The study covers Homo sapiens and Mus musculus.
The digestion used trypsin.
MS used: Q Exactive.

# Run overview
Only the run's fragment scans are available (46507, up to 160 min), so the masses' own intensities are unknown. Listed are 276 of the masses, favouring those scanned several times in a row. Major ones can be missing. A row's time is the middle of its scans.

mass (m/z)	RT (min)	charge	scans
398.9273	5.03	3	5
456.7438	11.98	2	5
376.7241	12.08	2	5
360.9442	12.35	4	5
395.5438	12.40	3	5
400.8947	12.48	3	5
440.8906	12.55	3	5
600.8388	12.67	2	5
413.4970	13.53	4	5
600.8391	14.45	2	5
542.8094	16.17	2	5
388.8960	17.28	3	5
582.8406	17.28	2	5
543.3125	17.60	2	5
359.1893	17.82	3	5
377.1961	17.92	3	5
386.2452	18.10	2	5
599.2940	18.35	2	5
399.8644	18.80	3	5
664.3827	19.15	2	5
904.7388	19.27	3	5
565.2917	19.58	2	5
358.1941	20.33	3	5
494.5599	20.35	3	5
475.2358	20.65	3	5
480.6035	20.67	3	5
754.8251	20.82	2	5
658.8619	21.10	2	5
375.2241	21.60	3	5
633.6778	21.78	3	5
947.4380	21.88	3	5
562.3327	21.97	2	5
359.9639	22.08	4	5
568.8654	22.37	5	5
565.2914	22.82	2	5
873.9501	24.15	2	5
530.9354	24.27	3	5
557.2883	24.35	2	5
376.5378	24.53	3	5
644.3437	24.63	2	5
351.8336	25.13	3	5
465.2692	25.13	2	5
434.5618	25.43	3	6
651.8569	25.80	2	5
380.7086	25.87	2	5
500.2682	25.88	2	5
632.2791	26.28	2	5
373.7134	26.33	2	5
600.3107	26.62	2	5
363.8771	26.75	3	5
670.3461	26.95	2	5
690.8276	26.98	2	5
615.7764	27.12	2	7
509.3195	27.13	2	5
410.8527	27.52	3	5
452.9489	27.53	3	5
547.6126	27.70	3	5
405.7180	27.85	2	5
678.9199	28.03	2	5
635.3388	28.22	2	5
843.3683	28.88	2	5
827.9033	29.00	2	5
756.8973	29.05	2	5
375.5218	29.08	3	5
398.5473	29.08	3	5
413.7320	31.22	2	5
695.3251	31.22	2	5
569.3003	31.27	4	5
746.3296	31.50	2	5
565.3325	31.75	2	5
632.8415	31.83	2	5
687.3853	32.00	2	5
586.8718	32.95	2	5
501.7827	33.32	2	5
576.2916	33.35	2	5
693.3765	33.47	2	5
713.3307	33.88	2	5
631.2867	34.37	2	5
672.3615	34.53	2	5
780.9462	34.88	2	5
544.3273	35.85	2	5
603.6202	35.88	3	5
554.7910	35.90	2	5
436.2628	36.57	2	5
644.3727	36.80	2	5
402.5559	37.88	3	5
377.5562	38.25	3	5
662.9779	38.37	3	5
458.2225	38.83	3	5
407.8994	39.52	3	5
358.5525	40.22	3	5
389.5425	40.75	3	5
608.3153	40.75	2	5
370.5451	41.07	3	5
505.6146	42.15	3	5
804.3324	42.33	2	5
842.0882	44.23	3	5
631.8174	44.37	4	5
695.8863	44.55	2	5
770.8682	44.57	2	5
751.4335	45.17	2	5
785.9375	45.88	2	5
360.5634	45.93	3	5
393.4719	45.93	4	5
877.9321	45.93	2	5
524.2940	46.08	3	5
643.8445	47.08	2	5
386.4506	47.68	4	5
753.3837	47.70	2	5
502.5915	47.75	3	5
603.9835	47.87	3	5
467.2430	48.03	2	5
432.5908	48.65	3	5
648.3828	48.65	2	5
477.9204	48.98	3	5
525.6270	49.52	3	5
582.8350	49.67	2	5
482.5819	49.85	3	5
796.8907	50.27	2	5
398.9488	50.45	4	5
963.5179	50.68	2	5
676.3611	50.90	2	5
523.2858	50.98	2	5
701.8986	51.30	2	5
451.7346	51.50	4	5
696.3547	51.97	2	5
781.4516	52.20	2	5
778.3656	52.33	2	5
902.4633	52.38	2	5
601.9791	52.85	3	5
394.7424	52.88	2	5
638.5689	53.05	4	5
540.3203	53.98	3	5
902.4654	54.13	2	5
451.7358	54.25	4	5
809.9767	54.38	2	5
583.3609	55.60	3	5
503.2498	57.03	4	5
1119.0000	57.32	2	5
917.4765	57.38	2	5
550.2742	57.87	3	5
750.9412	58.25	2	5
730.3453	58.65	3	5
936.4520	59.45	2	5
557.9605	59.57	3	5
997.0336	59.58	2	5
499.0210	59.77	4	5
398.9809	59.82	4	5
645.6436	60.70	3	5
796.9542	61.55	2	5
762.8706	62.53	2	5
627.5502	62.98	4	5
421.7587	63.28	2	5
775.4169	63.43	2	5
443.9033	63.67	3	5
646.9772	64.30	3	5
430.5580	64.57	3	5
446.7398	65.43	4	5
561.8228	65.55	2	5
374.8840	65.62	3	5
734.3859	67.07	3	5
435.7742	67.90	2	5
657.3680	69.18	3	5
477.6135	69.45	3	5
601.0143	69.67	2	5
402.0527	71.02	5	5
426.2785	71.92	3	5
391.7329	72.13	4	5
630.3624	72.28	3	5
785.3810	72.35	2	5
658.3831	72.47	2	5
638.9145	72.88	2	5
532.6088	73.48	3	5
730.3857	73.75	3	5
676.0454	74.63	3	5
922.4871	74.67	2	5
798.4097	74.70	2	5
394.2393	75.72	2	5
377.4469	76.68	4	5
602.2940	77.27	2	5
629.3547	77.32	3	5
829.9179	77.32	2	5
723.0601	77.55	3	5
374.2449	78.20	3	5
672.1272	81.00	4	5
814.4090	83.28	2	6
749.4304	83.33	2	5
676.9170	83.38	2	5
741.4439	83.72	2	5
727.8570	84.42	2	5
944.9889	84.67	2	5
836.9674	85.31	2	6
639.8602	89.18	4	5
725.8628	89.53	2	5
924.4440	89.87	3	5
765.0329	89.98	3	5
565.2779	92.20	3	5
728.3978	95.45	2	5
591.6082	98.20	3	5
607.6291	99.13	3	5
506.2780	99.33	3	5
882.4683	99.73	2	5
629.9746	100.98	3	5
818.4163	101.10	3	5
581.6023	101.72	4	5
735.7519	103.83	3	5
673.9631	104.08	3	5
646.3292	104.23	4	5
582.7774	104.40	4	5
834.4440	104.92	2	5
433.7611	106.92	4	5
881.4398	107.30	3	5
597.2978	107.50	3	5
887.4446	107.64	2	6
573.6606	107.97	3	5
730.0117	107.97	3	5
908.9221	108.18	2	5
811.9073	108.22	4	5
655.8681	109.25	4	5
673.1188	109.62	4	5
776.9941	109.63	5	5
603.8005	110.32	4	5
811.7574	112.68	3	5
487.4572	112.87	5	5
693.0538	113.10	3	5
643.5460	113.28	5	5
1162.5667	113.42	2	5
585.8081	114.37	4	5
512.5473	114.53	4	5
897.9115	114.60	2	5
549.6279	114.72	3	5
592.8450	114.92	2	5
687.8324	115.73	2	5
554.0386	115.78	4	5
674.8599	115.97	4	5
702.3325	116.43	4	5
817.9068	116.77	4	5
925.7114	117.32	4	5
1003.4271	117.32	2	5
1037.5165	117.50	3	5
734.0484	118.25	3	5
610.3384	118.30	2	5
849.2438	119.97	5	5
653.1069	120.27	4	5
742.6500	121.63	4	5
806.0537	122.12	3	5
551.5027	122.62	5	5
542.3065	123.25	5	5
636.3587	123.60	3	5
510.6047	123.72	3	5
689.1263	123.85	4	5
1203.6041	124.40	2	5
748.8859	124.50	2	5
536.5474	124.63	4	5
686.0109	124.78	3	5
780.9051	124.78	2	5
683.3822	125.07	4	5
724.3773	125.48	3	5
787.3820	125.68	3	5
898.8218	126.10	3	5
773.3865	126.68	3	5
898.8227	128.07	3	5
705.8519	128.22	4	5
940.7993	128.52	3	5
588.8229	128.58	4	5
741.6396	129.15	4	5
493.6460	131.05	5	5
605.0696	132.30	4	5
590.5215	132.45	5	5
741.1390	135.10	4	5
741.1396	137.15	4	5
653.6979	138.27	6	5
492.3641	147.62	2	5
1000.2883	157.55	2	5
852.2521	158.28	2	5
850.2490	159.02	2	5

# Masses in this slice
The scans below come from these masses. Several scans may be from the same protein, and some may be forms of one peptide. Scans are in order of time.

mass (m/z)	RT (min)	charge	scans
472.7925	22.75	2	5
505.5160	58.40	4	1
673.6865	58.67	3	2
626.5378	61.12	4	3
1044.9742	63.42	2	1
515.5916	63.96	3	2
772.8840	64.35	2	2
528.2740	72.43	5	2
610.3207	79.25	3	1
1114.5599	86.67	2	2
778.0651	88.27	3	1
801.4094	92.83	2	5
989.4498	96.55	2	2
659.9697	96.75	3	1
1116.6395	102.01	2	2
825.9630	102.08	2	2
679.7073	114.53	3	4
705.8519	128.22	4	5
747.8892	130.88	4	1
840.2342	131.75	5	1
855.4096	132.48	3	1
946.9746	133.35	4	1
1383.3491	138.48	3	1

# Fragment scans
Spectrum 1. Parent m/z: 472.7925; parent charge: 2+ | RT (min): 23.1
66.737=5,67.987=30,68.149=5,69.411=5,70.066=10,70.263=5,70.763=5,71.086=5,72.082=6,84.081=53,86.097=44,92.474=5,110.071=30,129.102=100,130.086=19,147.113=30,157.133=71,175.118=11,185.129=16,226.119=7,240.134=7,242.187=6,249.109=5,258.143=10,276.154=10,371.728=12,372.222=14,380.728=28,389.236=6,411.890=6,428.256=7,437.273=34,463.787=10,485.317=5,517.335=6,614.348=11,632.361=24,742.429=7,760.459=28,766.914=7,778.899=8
What each peak is:
y1-H2O 129.102
a2 157.133
K-NH3 immonium 84.081
L/I immonium 86.097
y7^2 437.273
y1 147.113
y6 760.459
y6^2 380.728
y5 632.361
y1-NH3 130.086
b2 185.129
y6-NH3^2 372.222
y6-H2O^2 371.728
y5-H2O 614.348
y2-H2O 258.143
y2 276.154
prec-H2O^2 463.787
b4 428.256
y4 517.335
y3 389.236
internal-LK 242.187
Top candidate: ALKDKIEK
Confidence: 0.75
Other contenders: AIKDKIEK (0.25)
From: Endoplasmin (HSP90B1, P14625) (or a close relative)

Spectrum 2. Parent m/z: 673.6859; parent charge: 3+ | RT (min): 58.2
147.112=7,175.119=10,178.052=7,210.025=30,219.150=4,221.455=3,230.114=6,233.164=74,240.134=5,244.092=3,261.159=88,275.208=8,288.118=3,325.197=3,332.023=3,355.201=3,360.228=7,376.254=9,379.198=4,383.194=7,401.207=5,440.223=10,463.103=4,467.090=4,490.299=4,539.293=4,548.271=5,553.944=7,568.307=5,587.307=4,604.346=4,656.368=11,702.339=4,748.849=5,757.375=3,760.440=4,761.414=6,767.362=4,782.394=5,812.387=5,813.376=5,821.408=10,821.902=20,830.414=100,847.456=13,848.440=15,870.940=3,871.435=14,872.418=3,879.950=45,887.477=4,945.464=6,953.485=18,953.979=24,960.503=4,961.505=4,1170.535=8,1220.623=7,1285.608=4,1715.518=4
What each peak is:
y15^2 830.414
b2 261.159
a2 233.164
y16^2 879.950
y17^2+i 953.979
y15-NH3^2 821.902
y17^2 953.485
y16-NH3^2 871.435
y8 847.456
y15-H2O^2 821.408
internal-PARN[+0.9840] 440.223
y3 376.254
y2 275.208
y15^3 553.944
y1 147.112
b3 360.228
y7 760.440
y4 490.299
y5-NH3 587.307
y5 604.346
internal-PAR 325.197
y16-H2O^2 870.940
Top candidate: IFVPARN[+0.9840]NMQSGVNNTKK
Confidence: 0.55
Other contenders: IFVPARNN[+0.9840]MQSGVNNTKK (0.15); IFVPARNNMQ[+0.9840]SGVNNTKK (0.10); IFVPARNNMQSGVN[+0.9840]NTKK (0.05); something unlisted (0.15)
From: NADH dehydrogenase [ubiquinone] iron-sulfur protein 4, mitochondrial (NDUFS4, O43181)

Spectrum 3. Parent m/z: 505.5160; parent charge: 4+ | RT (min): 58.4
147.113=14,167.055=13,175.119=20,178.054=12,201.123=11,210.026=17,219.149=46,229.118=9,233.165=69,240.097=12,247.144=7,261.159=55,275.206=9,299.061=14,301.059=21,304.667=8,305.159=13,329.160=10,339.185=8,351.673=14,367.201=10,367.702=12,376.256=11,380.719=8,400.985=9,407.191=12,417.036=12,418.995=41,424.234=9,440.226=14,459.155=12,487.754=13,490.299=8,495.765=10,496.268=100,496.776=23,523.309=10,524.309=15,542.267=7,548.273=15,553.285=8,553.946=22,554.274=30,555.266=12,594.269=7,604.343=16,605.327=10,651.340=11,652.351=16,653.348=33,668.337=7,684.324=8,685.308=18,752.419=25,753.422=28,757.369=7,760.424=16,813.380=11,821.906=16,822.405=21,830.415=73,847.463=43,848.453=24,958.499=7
What each peak is:
y15^2 830.415
a2 233.165
b2 261.159
y8 847.463
y10^2 554.274
y15^3 553.946
b15^2 822.405
y7 760.424
y15-NH3^2 821.906
y5 604.343
y1 147.113
y3 376.256
y2 275.206
y8^2 424.234
y4 490.299
y7^2 380.719
internal-PARNNM 684.324
internal-PARNN 553.285
y9-H2O 958.499
Top candidate: IFVPARNNMQ[+0.9840]SGVNNTKK
Confidence: 0.50
Other contenders: IFVPARN[+0.9840]NMQSGVNNTKK (0.25); IFVPARNN[+0.9840]MQSGVNNTKK (0.20)
From: NADH dehydrogenase [ubiquinone] iron-sulfur protein 4, mitochondrial (NDUFS4, O43181)

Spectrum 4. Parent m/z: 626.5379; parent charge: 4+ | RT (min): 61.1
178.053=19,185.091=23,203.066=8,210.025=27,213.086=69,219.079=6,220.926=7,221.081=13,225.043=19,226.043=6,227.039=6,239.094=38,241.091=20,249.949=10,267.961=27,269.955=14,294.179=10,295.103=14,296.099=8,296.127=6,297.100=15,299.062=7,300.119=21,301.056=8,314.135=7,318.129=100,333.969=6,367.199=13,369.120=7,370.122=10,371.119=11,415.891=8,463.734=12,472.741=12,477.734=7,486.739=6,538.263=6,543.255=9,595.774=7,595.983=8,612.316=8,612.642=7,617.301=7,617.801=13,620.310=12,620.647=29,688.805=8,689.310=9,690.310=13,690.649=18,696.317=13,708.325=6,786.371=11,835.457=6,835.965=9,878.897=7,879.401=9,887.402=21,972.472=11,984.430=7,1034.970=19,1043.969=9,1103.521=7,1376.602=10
What each peak is:
y3 318.129
y3-H2O 300.119
b16^2 887.402
b19-H2O^2 1034.970
b19^3 696.317
b6 786.371
b8 972.472
b12 1376.602
b12^2+i 689.310
b19^2 1043.969
b16-NH3^2+i 879.401
b4 543.255
b12^2 688.805
y2-H2O 203.066
b10^2 595.774
b8-H2O^2 477.734
b16-NH3^2 878.897
internal-PDT 314.135
b9 1103.521
b18-H2O^2 984.430
b8^2 486.739
Top candidate: EQREKDSVMSAN[+0.9840]GKPDPDTVPDS
Confidence: 0.85
Other contenders: something unlisted (0.15)
From: Large ribosomal subunit protein uL10m (MRPL10, Q7Z7H8)

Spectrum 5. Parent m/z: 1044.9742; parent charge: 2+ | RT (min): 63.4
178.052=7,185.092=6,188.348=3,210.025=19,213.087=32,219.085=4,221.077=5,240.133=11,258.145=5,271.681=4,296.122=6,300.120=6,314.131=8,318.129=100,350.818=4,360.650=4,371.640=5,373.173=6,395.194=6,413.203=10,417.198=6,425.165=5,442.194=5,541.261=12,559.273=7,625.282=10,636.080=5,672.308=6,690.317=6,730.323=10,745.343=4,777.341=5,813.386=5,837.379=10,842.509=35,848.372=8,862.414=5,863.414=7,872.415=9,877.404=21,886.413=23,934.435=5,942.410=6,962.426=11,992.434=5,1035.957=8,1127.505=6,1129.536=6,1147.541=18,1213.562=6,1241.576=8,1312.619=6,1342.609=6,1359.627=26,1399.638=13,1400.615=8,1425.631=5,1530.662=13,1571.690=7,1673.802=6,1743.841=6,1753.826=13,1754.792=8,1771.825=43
What each peak is:
y3 318.129
b17 1771.825
internal-PD 213.087
b13 1359.627
b17^2 886.413
b17-H2O^2 877.404
b11 1147.541
b17-H2O 1753.826
y14 1399.638
y15 1530.662
b5-H2O 541.261
b2-H2O 240.133
b9 962.426
internal-PDTV 413.203
internal-PDPDTV 625.282
y7 730.323
prec-H2O^2 1035.957
b17-NH3 1754.792
y12 1241.576
b8 848.372
b5 559.273
b15 1571.690
y9 942.410
y3-H2O 300.120
b6-H2O 672.308
b3 373.173
internal-PD-CO 185.092
b13-NH3 1342.609
y13 1312.619
b6 690.317
b11-H2O 1129.536
y4 417.198
y11 1127.505
y2 221.077
b7 777.341
b4-H2O 442.194
b19^2 992.434
internal-PDPD 425.165
b2 258.145
a9 934.435
Top candidate: EKDSVMSANGKPDPDTVPDS
Confidence: 0.99
From: Large ribosomal subunit protein uL10m (MRPL10, Q7Z7H8)

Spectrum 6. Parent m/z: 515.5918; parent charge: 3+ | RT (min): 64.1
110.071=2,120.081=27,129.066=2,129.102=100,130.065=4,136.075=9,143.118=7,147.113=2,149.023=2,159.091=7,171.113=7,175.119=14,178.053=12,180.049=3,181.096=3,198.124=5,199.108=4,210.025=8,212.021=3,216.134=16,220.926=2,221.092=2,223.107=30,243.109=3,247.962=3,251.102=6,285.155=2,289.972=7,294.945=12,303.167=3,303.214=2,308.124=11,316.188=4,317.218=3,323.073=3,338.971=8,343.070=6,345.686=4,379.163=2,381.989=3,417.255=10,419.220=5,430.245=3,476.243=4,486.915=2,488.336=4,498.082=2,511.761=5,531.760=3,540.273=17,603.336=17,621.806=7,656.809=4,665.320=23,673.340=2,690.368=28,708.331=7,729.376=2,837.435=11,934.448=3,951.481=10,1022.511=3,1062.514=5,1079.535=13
What each peak is:
internal-SY-CO 223.107
y5 690.368
F immonium 120.081
y11^2 665.320
y9^2 540.273
y4 603.336
b2 216.134
y1 175.119
y9 1079.535
y6 837.435
internal-SYG 308.124
y7 951.481
y3 417.255
Y immonium 136.075
W immonium 159.091
b7 708.331
y10^2 621.806
internal-SY 251.102
b2-H2O 198.124
y6^2 419.220
y9-NH3 1062.514
y8^2 511.761
y7^2 476.243
b2-NH3 199.108
y5^2 345.686
y11-NH3^2 656.809
y7-NH3 934.448
b3 303.167
y8 1022.511
internal-GAN 243.109
y9-NH3^2 531.760
internal-YG 221.092
y2 303.214
b3-H2O 285.155
internal-SYGA 379.163
internal-GA 129.066
y5-NH3 673.340
Top candidate: SKSYGANFSWNKR
Confidence: 0.99
From: NADH dehydrogenase [ubiquinone] iron-sulfur protein 4, mitochondrial (NDUFS4, O43181)

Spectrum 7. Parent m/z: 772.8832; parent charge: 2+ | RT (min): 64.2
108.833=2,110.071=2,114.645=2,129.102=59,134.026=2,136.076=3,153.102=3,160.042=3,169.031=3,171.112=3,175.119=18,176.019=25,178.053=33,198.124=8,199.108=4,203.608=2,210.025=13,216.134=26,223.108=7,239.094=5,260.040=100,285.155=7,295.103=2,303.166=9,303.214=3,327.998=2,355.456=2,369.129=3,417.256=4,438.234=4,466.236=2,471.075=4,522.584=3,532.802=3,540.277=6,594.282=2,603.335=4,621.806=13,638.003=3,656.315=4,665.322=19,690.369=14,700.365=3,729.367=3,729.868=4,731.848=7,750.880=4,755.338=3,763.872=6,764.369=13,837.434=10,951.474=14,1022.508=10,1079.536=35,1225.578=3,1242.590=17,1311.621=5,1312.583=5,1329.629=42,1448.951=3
The same neutral mass as scan 6, in a different charge state and at about the same time. Recurring here: scan 6's y5, y6, y7, y8, y9, y9^2, y10^2 and y11^2.
What each peak is:
y11 1329.629
y9 1079.536
b2 216.134
y11^2 665.322
y1 175.119
y10 1242.590
y5 690.369
y7 951.474
prec-NH3^2 764.369
y10^2 621.806
y6 837.434
y8 1022.508
b3 303.166
b2-H2O 198.124
b3-H2O 285.155
prec-H2O^2 763.872
y9^2 540.277
y11-NH3 1312.583
y11-H2O 1311.621
y4 603.335
y11-H2O^2 656.315
a4 438.234
y3 417.256
y12^2+i 729.868
b2-NH3 199.108
y10-NH3 1225.578
Y immonium 136.076
y12^2 729.367
y2 303.214
b4 466.236
b6 594.282
Top candidate: SKSYGANFSWNKR
Confidence: 0.99
From: NADH dehydrogenase [ubiquinone] iron-sulfur protein 4, mitochondrial (NDUFS4, O43181)

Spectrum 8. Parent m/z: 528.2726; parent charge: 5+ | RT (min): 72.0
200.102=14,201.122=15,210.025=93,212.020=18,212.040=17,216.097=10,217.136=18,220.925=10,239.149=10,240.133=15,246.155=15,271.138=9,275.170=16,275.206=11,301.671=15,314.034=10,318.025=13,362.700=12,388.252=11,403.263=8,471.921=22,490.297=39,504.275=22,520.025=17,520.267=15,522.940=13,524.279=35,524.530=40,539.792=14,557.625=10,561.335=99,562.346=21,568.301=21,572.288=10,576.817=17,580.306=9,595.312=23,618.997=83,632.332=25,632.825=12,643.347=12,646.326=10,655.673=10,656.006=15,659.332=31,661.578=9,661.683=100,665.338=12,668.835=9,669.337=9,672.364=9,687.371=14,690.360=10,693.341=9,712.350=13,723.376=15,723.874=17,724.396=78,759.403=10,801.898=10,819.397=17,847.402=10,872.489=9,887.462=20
What each peak is:
y5 561.335
y6 724.396
y4 490.297
b12-H2O^2 659.332
y7 887.462
a2 217.136
y6^2 362.700
b6 643.347
y2 275.206
y14^2 801.898
b14-H2O^2 759.403
internal-AQA 271.138
y3 403.263
Top candidate: IMKAQAYQTGKDISTNYYASQKK
Confidence: 0.90
From: Endoplasmin (HSP90B1, P14625)

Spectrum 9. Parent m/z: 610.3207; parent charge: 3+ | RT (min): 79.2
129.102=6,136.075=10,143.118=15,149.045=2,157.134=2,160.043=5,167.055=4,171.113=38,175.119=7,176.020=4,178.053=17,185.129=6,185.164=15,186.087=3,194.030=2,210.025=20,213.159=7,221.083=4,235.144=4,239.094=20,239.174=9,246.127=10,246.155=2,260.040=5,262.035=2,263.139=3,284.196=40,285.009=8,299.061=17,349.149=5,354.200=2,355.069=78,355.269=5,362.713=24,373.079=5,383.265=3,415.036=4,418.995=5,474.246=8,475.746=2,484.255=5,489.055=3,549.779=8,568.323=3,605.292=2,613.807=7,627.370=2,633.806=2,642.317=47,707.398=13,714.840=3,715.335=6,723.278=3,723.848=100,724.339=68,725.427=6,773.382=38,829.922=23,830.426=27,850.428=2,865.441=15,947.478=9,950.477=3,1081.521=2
What each peak is:
y13^2 723.848
y12^2 642.317
b3 284.196
b2 171.113
y14^2 773.382
y15^2+i 830.426
y7^2 362.713
y15^2 829.922
y16^2 865.441
a2 143.118
internal-LV-CO 185.164
y7-NH3 707.398
Y immonium 136.075
y10^2 549.779
internal-LV 213.159
y11^2 613.807
y1 175.119
y13-NH3^2 715.335
internal-AL 185.129
y9^2 484.255
internal-YGQ 349.149
a4 355.269
internal-VY-CO 235.144
internal-GQ 186.087
b4 383.265
internal-VY 263.139
y9-NH3 950.477
y13-H2O^2 714.840
y7-NH3^2 354.200
y2 246.155
y10-NH3 1081.521
y12-NH3^2 633.806
internal-AL-CO 157.134
y6 627.370
y9-NH3^2 475.746
y11-NH3^2 605.292
Top candidate: VALVYGQMNEPPGARAR
Confidence: 0.99
From: ATP synthase F(1) complex subunit beta, mitochondrial (ATP5F1B, P06576)

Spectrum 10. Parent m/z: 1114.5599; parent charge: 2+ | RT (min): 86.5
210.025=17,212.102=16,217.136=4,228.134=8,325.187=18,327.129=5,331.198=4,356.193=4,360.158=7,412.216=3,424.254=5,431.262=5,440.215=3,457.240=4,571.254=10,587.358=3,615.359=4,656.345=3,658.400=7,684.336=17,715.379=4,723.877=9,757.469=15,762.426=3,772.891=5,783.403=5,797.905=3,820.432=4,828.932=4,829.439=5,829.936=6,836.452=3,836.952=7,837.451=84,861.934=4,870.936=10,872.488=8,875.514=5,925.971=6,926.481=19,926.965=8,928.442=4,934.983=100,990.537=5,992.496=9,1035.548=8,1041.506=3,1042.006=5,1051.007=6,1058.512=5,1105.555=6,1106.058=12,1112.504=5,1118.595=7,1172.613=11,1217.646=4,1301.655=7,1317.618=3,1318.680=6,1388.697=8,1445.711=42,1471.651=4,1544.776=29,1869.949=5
What each peak is:
y17^2 934.983
y13 1445.711
y14 1544.776
y17-NH3^2 926.481
internal-PNI 325.187
b6 684.336
internal-PN 212.102
y7 757.469
prec-NH3^2 1106.058
y10 1172.613
b5 571.254
y18^2 992.496
y9 1035.548
internal-NI 228.134
y8 872.488
y12 1388.697
y11 1301.655
b3 360.158
y6 658.400
y15^2+i 829.936
prec-H2O^2 1105.555
y17-H2O^2 925.971
y15^2 829.439
internal-PNIV 424.254
b19^2+i 1042.006
y14^2 772.891
internal-DPN 327.129
b7 783.403
y4 431.262
b13 1471.651
a2 217.136
y15-H2O^2 820.432
internal-DPNI 440.215
a6 656.345
y5 587.358
b19^2 1041.506
Top candidate: IMDPNIVGSEHYDVARGVQK
Confidence: 0.99
From: ATP synthase F(1) complex subunit beta, mitochondrial (ATP5F1B, P06576)

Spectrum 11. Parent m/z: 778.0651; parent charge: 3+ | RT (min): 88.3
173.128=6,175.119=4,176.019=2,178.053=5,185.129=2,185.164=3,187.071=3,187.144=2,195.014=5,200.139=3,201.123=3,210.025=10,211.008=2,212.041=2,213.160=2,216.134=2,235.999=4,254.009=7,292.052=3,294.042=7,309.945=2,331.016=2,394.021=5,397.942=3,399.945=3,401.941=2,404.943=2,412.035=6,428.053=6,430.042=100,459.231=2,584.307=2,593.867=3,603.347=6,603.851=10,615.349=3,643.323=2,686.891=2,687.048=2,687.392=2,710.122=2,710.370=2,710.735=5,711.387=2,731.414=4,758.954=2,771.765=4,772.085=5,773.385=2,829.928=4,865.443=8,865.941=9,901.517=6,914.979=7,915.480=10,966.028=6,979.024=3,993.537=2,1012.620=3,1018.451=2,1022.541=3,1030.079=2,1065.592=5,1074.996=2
What each peak is:
y17^2+i 915.480
y16^2+i 865.941
y16^2 865.443
y17^2 914.979
y1 175.119
y15^2 829.928
b2 187.071
y19^2 1022.541
y18^2 979.024
y14^2 773.385
b6-H2O 584.307
Top candidate: DATSKVALVYGQMNEPPGARAR selected as M+1
Confidence: 0.90
From: ATP synthase F(1) complex subunit beta, mitochondrial (ATP5F1B, P06576)

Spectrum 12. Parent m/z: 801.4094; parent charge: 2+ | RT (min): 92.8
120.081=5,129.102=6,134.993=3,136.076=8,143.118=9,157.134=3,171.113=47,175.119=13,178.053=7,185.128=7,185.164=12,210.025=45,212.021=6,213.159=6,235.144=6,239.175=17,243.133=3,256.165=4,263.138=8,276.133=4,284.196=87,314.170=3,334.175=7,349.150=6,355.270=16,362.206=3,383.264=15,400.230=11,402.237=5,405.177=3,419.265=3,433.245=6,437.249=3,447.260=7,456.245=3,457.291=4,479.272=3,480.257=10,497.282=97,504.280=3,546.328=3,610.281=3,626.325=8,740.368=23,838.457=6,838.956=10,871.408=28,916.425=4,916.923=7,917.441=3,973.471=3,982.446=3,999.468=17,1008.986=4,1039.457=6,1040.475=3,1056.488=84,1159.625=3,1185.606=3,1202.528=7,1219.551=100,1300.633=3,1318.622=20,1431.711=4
Against scan 9, this peptide measures about 227.14 Da lighter. Shared peaks include scan 9's b2, b3, b4 and y1. Moved by the same mass, divided by the ion's charge: scan 9's y6 to 400.230 (y4 here), y13^2 to 610.281 (y11^2 here).
What each peak is:
y11 1219.551
y5 497.282
b3 284.196
y10 1056.488
b2 171.113
y8 871.408
y7 740.368
y12 1318.622
y9 999.468
a4 355.270
b4 383.264
y1 175.119
internal-LV-CO 185.164
y4 400.230
y5-NH3 480.257
a2 143.118
Y immonium 136.076
internal-VY 263.138
y6 626.325
y11-NH3 1202.528
internal-ALVY 447.260
internal-AL 185.128
internal-LV 213.159
internal-VY-CO 235.144
internal-LVYG 433.245
internal-YGQ 349.150
y10-NH3 1039.457
y13 1431.711
y9-NH3 982.446
y11^2 610.281
internal-AL-CO 157.134
b5 546.328
Top candidate: VALVYGQMNEPPGAR
Confidence: 0.99
From: ATP synthase F(1) complex subunit beta, mitochondrial (ATP5F1B, P06576)

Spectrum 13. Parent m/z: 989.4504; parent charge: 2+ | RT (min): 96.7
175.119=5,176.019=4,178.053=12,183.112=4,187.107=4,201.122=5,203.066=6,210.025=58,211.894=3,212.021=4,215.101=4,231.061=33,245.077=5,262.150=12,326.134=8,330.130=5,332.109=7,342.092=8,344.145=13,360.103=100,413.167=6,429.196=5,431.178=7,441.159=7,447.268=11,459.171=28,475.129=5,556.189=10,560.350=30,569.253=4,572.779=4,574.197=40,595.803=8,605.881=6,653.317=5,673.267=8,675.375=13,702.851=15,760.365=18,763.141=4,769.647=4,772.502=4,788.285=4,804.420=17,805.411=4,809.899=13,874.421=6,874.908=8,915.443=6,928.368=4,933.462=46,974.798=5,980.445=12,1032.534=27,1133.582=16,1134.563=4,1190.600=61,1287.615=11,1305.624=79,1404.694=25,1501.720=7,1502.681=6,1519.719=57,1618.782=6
What each peak is:
b3 360.103
y12 1305.624
y11 1190.600
y14 1519.719
y8 933.462
b5 574.197
b2 231.061
y5 560.350
b4 459.171
y9 1032.534
y13 1404.694
y14^2 760.365
y7 804.420
y10 1133.582
y13^2 702.851
y15^2 809.899
y6 675.375
internal-DEV 344.145
y2 262.150
prec-H2O^2 980.445
y4 447.268
y12-H2O 1287.615
b5-H2O 556.189
b3-H2O 342.092
internal-DEV-H2O 326.134
y11^2 595.803
b6 673.267
b4-H2O 441.159
a4 431.178
y14-H2O 1501.720
a3 332.109
y16^2 874.421
y15 1618.782
y8-H2O 915.443
a2 203.066
y14-NH3 1502.681
y12^2 653.317
internal-VDVD 429.196
y1 175.119
internal-DE 245.077
internal-DVD 330.130
internal-TV 201.122
internal-TV-H2O 183.112
internal-VD-CO 187.107
internal-VD 215.101
Top candidate: DDEVDVDGTVEEDLGKSR
Confidence: 0.99
From: Endoplasmin (HSP90B1, P14625)

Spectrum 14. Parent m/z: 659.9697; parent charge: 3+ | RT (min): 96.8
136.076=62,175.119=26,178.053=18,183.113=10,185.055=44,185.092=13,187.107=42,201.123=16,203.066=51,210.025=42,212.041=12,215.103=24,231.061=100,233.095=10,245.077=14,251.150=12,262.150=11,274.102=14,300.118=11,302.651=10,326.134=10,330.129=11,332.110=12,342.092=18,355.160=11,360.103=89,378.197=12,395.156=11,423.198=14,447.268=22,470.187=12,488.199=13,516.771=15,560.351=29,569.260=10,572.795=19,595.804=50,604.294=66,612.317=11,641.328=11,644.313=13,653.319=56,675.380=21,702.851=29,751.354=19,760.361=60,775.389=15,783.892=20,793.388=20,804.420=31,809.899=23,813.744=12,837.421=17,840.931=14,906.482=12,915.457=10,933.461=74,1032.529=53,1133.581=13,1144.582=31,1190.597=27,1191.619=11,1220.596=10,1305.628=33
Same neutral mass as scan 13, in a different charge state and at about the same time. Recurring here: that scan's y10, y11, y11^2, y12, y12^2, y13^2, y14^2 and y15^2.
What each peak is:
b2 231.061
b3 360.103
y8 933.461
y14^2 760.361
y12^2 653.319
y9 1032.529
a2 203.066
y11^2 595.804
internal-VD-CO 187.107
y12 1305.628
y7 804.420
y13^2 702.851
y5 560.351
y11 1190.597
y1 175.119
internal-VD 215.103
y15^2 809.899
y4 447.268
y6 675.380
y14-H2O^2 751.354
b3-H2O 342.092
internal-TV 201.123
y9^2 516.771
internal-DE 245.077
internal-DGT 274.102
y10 1133.581
y12-H2O^2 644.313
a3 332.110
internal-DVD 330.129
y2 262.150
y8-H2O 915.457
internal-TV-H2O 183.113
Top candidate: DDEVDVDGTVEEDLGKSR
Confidence: 0.99
From: Endoplasmin (HSP90B1, P14625)

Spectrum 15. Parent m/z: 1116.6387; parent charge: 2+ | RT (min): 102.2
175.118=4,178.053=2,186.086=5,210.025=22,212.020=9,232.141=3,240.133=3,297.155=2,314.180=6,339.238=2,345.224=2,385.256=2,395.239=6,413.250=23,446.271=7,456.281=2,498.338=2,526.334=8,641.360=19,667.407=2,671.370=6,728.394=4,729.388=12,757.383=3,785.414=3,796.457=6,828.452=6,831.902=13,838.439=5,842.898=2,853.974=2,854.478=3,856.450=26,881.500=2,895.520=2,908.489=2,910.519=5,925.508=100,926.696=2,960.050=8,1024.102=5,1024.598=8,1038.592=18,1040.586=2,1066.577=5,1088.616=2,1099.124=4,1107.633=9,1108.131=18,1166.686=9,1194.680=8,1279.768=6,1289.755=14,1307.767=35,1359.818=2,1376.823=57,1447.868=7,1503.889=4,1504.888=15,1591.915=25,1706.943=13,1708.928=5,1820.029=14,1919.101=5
What each peak is:
y9 925.508
y13 1376.823
b13 1307.767
b9 856.450
y16 1591.915
b4 413.250
b6 641.360
prec-NH3^2 1108.131
y10 1038.592
y15 1504.888
y18 1820.029
b13-H2O 1289.755
y17 1706.943
y7 729.388
y11 1166.686
prec-H2O^2 1107.633
b5 526.334
b12 1194.680
y19^2 960.050
y20^2+i 1024.598
y14 1447.868
y4 446.271
y12 1279.768
b3 314.180
b4-H2O 395.239
y8 828.452
y16^2 796.457
y18^2 910.519
y20^2 1024.102
b11 1066.577
b2 186.086
y19 1919.101
b9-H2O 838.439
y1 175.118
b7 728.394
b15 1503.889
b8 785.414
y2 232.141
y17^2+i 854.478
a5 498.338
internal-PIK 339.238
b3-NH3 297.155
y9-NH3 908.489
y3 345.224
a4 385.256
y17^2 853.974
internal-KVLD 456.281
Top candidate: GQKVLDSGAPIKIPVGPETLGR
Confidence: 0.99
From: ATP synthase F(1) complex subunit beta, mitochondrial (ATP5F1B, P06576)

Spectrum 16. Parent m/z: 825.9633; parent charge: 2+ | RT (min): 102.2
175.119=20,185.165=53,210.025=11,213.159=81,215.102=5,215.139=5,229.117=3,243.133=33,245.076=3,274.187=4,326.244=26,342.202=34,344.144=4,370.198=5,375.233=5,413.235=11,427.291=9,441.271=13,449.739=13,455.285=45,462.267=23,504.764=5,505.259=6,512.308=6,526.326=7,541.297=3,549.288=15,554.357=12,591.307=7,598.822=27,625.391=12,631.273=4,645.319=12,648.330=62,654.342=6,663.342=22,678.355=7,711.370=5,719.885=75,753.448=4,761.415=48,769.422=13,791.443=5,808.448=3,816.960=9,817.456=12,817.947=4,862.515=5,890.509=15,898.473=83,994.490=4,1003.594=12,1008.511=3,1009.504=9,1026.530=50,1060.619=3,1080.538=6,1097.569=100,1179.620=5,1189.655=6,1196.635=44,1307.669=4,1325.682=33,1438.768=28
What each peak is:
y10 1097.569
y8 898.473
b2 213.159
y13^2 719.885
y6 648.330
a2 185.165
y9 1026.530
y7 761.415
b4 455.285
y11 1196.635
internal-VLE 342.202
y12 1325.682
internal-LE 243.133
y13 1438.768
y11^2 598.822
b3 326.244
y4 462.267
y12^2 663.342
y1 175.119
b8 890.509
y10^2 549.288
y14^2 769.422
internal-VLEV 441.271
y8^2 449.739
b9 1003.594
b6 625.391
prec-H2O^2+i 817.456
b5 554.357
prec-H2O^2 816.960
y9-NH3 1009.504
a4 427.291
y5 591.307
y9-NH3^2 505.259
y10-NH3 1080.538
b11 1189.655
y12-H2O^2 654.342
y11-NH3 1179.620
a8 862.515
y3 375.233
y13-NH3^2 711.370
y9-H2O^2 504.764
internal-LE-CO 215.139
b7 753.448
y2 274.187
y12-H2O 1307.669
y9-H2O 1008.511
internal-EV 229.117
b10 1060.619
Top candidate: LVLEVAQHLGESTVR
Confidence: 0.99
From: ATP synthase F(1) complex subunit beta, mitochondrial (ATP5F1B, P06576)

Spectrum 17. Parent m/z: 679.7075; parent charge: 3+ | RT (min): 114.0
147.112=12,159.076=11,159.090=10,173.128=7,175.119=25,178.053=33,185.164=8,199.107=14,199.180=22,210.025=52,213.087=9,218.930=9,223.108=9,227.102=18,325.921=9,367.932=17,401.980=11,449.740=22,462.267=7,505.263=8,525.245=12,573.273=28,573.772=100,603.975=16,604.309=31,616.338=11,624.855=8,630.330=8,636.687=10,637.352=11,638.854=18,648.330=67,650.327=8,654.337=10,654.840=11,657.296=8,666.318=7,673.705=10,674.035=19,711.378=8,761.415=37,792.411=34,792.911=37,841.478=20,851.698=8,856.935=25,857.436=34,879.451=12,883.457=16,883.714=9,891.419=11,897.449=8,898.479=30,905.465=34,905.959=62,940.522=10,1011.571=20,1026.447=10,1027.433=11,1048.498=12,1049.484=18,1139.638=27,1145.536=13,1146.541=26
Compared with scan 16, the neutral mass is about 386.19 Da heavier. The peaks in common include scan 16's y1, y4, y6, y7, y8 and y8^2. Moved by the same mass: scan 16's b4 to 841.478 (b7 here), b7 to 1139.638 (b10 here).
What each peak is:
y6 648.330
y7 761.415
y8 898.479
b10 1139.638
y1 175.119
y8^2 449.740
b7 841.478
prec-NH3^3 674.035
b11^2 638.854
y12-H2O^2+i 654.840
prec-H2O^3 673.705
y12-H2O^2 654.337
b2-H2O 213.087
y13-NH3^2 711.378
y4 462.267
Top candidate: ETRLVLEVAQHLGESTVR
Confidence: 0.90
From: ATP synthase F(1) complex subunit beta, mitochondrial (ATP5F1B, P06576)

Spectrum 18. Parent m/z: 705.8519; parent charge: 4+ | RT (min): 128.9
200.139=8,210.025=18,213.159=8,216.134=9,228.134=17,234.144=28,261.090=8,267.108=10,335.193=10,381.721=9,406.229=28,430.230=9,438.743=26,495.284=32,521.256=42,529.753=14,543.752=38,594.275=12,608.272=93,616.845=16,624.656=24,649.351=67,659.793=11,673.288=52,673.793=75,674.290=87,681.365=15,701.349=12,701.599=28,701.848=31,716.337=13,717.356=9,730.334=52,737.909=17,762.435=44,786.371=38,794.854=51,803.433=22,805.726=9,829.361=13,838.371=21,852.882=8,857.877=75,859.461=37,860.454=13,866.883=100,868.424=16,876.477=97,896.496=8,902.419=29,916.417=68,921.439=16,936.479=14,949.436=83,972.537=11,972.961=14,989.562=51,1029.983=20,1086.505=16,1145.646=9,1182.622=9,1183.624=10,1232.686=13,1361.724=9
What each peak is:
b15^2 866.883
y8 876.477
b10^2 608.272
b11^2+i 674.290
b8 949.436
b11^2 673.793
b15-H2O^2 857.877
b16^2 916.417
y6 649.351
b12^2 730.334
b6 673.288
b13^2 794.854
y9 989.562
y7 762.435
y5 521.256
b9^2 543.752
b7 786.371
y9^2 495.284
prec-NH3^4+i 701.848
y2 234.144
y4 406.229
prec-NH3^4 701.599
y8^2 438.743
y17^3 624.656
y15^2 803.433
b14^2 838.371
b18^2 1029.983
y14^2 737.909
internal-IN 228.134
b9 1086.505
a8 921.439
y12^2 616.845
y13^2 681.365
y17^2 936.479
b17^2 972.961
b14-H2O^2 829.361
y12 1232.686
prec-H2O^4 701.349
y9-NH3 972.537
y3 335.193
internal-HE 267.108
y8-NH3^2 430.230
y2-H2O 216.134
y7^2 381.721
b21^3 805.726
y13 1361.724
y11 1145.646
internal-IN-CO 200.139
internal-EM 261.090
internal-VI 213.159
Top candidate: TREGNDLYHEMIESGVINLKDATSK
Confidence: 0.99
From: ATP synthase F(1) complex subunit beta, mitochondrial (ATP5F1B, P06576)

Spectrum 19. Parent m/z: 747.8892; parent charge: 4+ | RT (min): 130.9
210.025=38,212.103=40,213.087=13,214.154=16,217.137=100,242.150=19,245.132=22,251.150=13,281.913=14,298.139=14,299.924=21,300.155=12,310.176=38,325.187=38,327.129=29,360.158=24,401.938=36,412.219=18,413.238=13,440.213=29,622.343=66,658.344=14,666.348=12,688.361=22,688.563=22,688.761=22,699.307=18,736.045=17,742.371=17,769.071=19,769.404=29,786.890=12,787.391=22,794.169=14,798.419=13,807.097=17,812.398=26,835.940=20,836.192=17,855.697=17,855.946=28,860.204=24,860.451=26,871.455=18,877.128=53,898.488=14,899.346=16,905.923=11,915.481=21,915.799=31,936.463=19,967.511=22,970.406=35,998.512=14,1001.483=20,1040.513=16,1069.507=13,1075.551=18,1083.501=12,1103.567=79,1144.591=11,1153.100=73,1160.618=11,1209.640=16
Compared with scan 10, this peptide measures about 760.42 Da heavier. Shared peaks include scan 10's b3. Moved by the same mass, divided by the ion's charge: scan 10's y14^2 to 1153.100 (y20^2 here), y15^2 to 1209.640 (y21^2 here).
What each peak is:
a2 217.137
y19^2 1103.567
y20^2 1153.100
y23^3 877.128
y2 310.176
internal-PNI 325.187
y20^3+i 769.404
internal-DPNI 440.213
internal-DPN 327.129
b3 360.158
b2 245.132
y20^3 769.071
y19^3 736.045
y21^2 1209.640
y15^2 898.488
y5 666.348
y20-NH3^2 1144.591
Top candidate: IMDPNIVGSEHYDVARGVQKILQDYK
Confidence: 0.90
From: ATP synthase F(1) complex subunit beta, mitochondrial (ATP5F1B, P06576)

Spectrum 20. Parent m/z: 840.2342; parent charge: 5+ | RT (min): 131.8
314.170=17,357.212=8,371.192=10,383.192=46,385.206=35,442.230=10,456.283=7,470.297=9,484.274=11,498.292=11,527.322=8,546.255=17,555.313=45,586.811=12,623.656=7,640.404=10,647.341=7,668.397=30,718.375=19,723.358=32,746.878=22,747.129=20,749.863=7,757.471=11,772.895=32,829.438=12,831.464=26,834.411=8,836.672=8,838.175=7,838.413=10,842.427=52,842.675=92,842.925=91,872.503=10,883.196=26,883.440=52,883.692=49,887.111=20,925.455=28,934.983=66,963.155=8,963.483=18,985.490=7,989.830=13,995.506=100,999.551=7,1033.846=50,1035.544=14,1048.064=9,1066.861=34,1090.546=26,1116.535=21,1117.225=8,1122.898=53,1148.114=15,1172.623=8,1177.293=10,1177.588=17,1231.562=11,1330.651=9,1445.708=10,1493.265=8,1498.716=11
Compared with scan 10, the neutral mass is about 1969.03 Da heavier. The peaks in common include scan 10's y7, y8, y9, y10, y13, y14^2, y15^2 and y17^2.
What each peak is:
y27^3 995.506
y17^2 934.983
y31^3 1122.898
y28^3 1033.846
internal-PAVD 383.192
b6 555.313
b4 385.206
y29^3 1066.861
y13^2 723.358
y14^2 772.895
b7 668.397
y25^3 925.455
y30^3 1090.546
b8 831.464
y24^3 887.111
y26^3+i 963.483
internal-IAE 314.170
y9 1035.544
y10^2 586.811
y15^2 829.438
b5 498.292
y7 757.471
a7 640.404
internal-AELG 371.192
y13 1445.708
y8 872.503
a5 470.297
y3-NH3 357.212
a6 527.322
y26^3 963.155
y10 1172.623
y17^3 623.656
b10 999.551
Top candidate: AIAELGIYPAVDPLDSTSRIMDPNIVGSEHYDVARGVQK
Confidence: 0.98
From: ATP synthase F(1) complex subunit beta, mitochondrial (ATP5F1B, P06576)

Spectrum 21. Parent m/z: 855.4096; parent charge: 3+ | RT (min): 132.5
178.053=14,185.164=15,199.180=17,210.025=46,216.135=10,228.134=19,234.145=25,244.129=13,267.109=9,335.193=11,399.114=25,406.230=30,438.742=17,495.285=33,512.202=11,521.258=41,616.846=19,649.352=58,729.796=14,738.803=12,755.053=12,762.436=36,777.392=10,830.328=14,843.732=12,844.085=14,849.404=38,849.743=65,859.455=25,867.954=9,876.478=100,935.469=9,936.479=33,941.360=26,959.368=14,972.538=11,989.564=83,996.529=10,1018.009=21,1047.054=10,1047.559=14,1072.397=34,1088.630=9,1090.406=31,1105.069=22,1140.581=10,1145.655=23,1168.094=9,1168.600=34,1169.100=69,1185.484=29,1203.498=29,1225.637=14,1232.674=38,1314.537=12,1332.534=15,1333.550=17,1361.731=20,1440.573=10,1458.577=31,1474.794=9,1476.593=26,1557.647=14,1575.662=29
Relative to scan 18, this peptide measures about 256.17 Da lighter. Recurring here: scan 18's y8^2, y9, y9^2, y11, y12, y12^2, y13 and y17^2. Moved by the same mass, divided by the ion's charge: that scan's b9 to 830.328 (b7 here), b15^2 to 738.803 (b13^2 here).
What each peak is:
y8 876.478
y9 989.564
prec-NH3^3 849.743
y6 649.352
y5 521.258
y12 1232.674
prec-H2O^3 849.404
y7 762.436
b9-H2O 1072.397
y9^2 495.285
y17^2 936.479
b9 1090.406
b13-H2O 1458.577
y4 406.230
b10 1203.498
b10-H2O 1185.484
b14 1575.662
b13 1476.593
b8-H2O 941.360
b4-H2O 399.114
y8-NH3 859.455
y2 234.145
y11 1145.655
y18^2 1018.009
y13 1361.731
internal-IN 228.134
y12^2 616.846
y8^2 438.742
b11 1332.534
b13-H2O^2 729.796
b7 830.328
b14-H2O 1557.647
b8 959.368
internal-KD 244.129
b13^2 738.803
b11-H2O 1314.537
y9-NH3 972.538
y3 335.193
b5-H2O 512.202
y2-H2O 216.135
y16^2 867.954
internal-HE 267.109
y10 1088.630
y14 1474.794
Top candidate: EGN[+0.9840]DLYHEMIESGVINLKDATSK
Confidence: 0.95
From: ATP synthase F(1) complex subunit beta, mitochondrial (ATP5F1B, P06576)

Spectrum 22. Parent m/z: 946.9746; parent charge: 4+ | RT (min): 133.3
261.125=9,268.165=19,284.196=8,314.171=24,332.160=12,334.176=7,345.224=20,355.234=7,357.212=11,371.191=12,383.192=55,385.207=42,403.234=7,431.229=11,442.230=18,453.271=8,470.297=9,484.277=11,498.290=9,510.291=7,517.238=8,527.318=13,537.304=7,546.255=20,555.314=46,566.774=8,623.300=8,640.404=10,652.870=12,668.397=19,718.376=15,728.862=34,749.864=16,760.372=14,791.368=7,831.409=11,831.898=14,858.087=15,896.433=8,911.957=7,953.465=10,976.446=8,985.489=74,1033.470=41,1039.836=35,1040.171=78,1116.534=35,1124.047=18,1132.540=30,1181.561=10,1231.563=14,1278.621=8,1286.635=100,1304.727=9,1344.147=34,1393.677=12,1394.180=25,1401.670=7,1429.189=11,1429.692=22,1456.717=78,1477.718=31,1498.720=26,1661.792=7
Relative to scan 20, this peptide measures about 412.27 Da lighter. Recurring here: scan 20's b4, b5, b6 and b7. Moved by the same mass, divided by the ion's charge: scan 20's y10 to 760.372 (y6 here), y13^2 to 517.238 (y9^2 here), y14^2 to 566.774 (y10^2 here), y17^2 to 728.862 (y13^2 here), y27^3 to 858.087 (y23^3 here).
What each peak is:
y23^2 1286.635
y28^3+i 1040.171
y13 1456.717
y27^3 985.489
internal-PAVD 383.192
b6 555.314
b4 385.207
y9 1033.470
y28^3 1039.836
y13^2 728.862
y24^2 1344.147
y27^2 1477.718
y10 1132.540
y25^2+i 1394.180
internal-IAE 314.171
y26^2+i 1429.692
y3 345.224
b7 668.397
internal-PAV 268.165
y20^2 1124.047
y23^3 858.087
y6 760.372
a6 527.318
internal-AELG 371.191
internal-YPA 332.160
y25^2 1393.677
y26^2 1429.189
a4 357.212
internal-GIYP 431.229
y21^2 1181.561
a7 640.404
a5 470.297
internal-YP 261.125
b5 498.290
y9^2 517.238
y8 976.446
internal-LGI 284.196
y24^3 896.433
y10^2 566.774
internal-GIY 334.176
b6-H2O 537.304
Top candidate: AIAELGIYPAVDPLDSTSRIMDPNIVGSEHYDVAR
Confidence: 0.98
From: ATP synthase F(1) complex subunit beta, mitochondrial (ATP5F1B, P06576)

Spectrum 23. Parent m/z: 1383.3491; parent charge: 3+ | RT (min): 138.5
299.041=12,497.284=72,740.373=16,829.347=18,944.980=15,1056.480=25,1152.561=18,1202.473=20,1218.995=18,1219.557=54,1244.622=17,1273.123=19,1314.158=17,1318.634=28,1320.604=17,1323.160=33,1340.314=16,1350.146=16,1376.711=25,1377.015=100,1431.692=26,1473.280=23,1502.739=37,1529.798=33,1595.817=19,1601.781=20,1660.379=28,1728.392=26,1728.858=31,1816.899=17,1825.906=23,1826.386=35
What each peak is:
prec-H2O^3 1377.015
y5 497.284
y11 1219.557
y14 1502.739
b24^2 1323.160
y29^2 1529.798
y12 1318.634
y13 1431.692
y32^2 1728.392
y10 1056.480
y28^2 1473.280
b33^2 1825.906
y15 1601.781
b7 829.347
b24-H2O^2 1314.158
b33-H2O^2 1816.899
y7 740.373
b25-NH3^2 1350.146
Top candidate: EGNDLYHEMIESGVIN[+0.9840]LKDATSKVALVYGQMNEPPGAR selected as M+1
Confidence: 0.45
Other contenders: EGNDLYHEMIESGVINLKDATSKVALVYGQMNEPPGAR selected as M+2 (0.45)
From: ATP synthase F(1) complex subunit beta, mitochondrial (ATP5F1B, P06576)

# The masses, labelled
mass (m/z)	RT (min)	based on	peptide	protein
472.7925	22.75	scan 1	ALKDKIEK (I or L uncertain)	HSP90B1 (or a close relative)
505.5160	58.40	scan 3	IFVPARNNMQ[+0.9840]SGVNNTKK (site uncertain)	NDUFS4
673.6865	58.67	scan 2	IFVPARN[+0.9840]NMQSGVNNTKK (site uncertain)	NDUFS4
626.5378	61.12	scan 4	EQREKDSVMSAN[+0.9840]GKPDPDTVPDS	MRPL10
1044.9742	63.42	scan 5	EKDSVMSANGKPDPDTVPDS	MRPL10
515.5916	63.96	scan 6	SKSYGANFSWNKR	NDUFS4
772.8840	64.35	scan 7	SKSYGANFSWNKR	NDUFS4
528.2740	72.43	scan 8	IMKAQAYQTGKDISTNYYASQKK	HSP90B1
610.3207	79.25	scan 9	VALVYGQMNEPPGARAR	ATP5F1B
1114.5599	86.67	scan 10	IMDPNIVGSEHYDVARGVQK	ATP5F1B
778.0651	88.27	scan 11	DATSKVALVYGQMNEPPGARAR selected as M+1	ATP5F1B
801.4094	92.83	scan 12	VALVYGQMNEPPGAR	ATP5F1B
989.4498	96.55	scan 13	DDEVDVDGTVEEDLGKSR	HSP90B1
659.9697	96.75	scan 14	DDEVDVDGTVEEDLGKSR	HSP90B1
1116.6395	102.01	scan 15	GQKVLDSGAPIKIPVGPETLGR	ATP5F1B
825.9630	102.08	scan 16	LVLEVAQHLGESTVR	ATP5F1B
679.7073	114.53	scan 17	ETRLVLEVAQHLGESTVR	ATP5F1B
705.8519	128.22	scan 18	TREGNDLYHEMIESGVINLKDATSK	ATP5F1B
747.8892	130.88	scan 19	IMDPNIVGSEHYDVARGVQKILQDYK	ATP5F1B
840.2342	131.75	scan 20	AIAELGIYPAVDPLDSTSRIMDPNIVGSEHYDVARGVQK	ATP5F1B
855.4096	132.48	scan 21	EGN[+0.9840]DLYHEMIESGVINLKDATSK	ATP5F1B
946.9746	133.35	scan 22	AIAELGIYPAVDPLDSTSRIMDPNIVGSEHYDVAR	ATP5F1B
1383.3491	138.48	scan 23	EGNDLYHEMIESGVIN[+0.9840]LKDATSKVALVYGQMNEPPGAR selected as M+1 (uncertain)	ATP5F1B

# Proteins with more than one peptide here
- Scans 1, 8, 13 and 14: 3 peptides of Endoplasmin (HSP90B1, P14625). These scans cover residues 22-39, 626-633 and 661-683 of its 803 residues. 1 of the peptides could also come from a close relative.
- Scans 2, 3, 6 and 7: 2 peptides of NADH dehydrogenase [ubiquinone] iron-sulfur protein 4, mitochondrial (NDUFS4, O43181). These scans cover residues 79-96 and 157-169 of its 175 residues.
- Scans 4 and 5: 2 peptides of Large ribosomal subunit protein uL10m (MRPL10, Q7Z7H8). These scans cover residues 239-261 of its 261 residues.
- Scans 9, 10, 11, 12, 15, 16, 17, 18, 19, 20, 21, 22 and 23: 13 peptides of ATP synthase F(1) complex subunit beta, mitochondrial (ATP5F1B, P06576). These scans cover residues 92-109, 122-143, 240-281 and 388-432 of its 529 residues.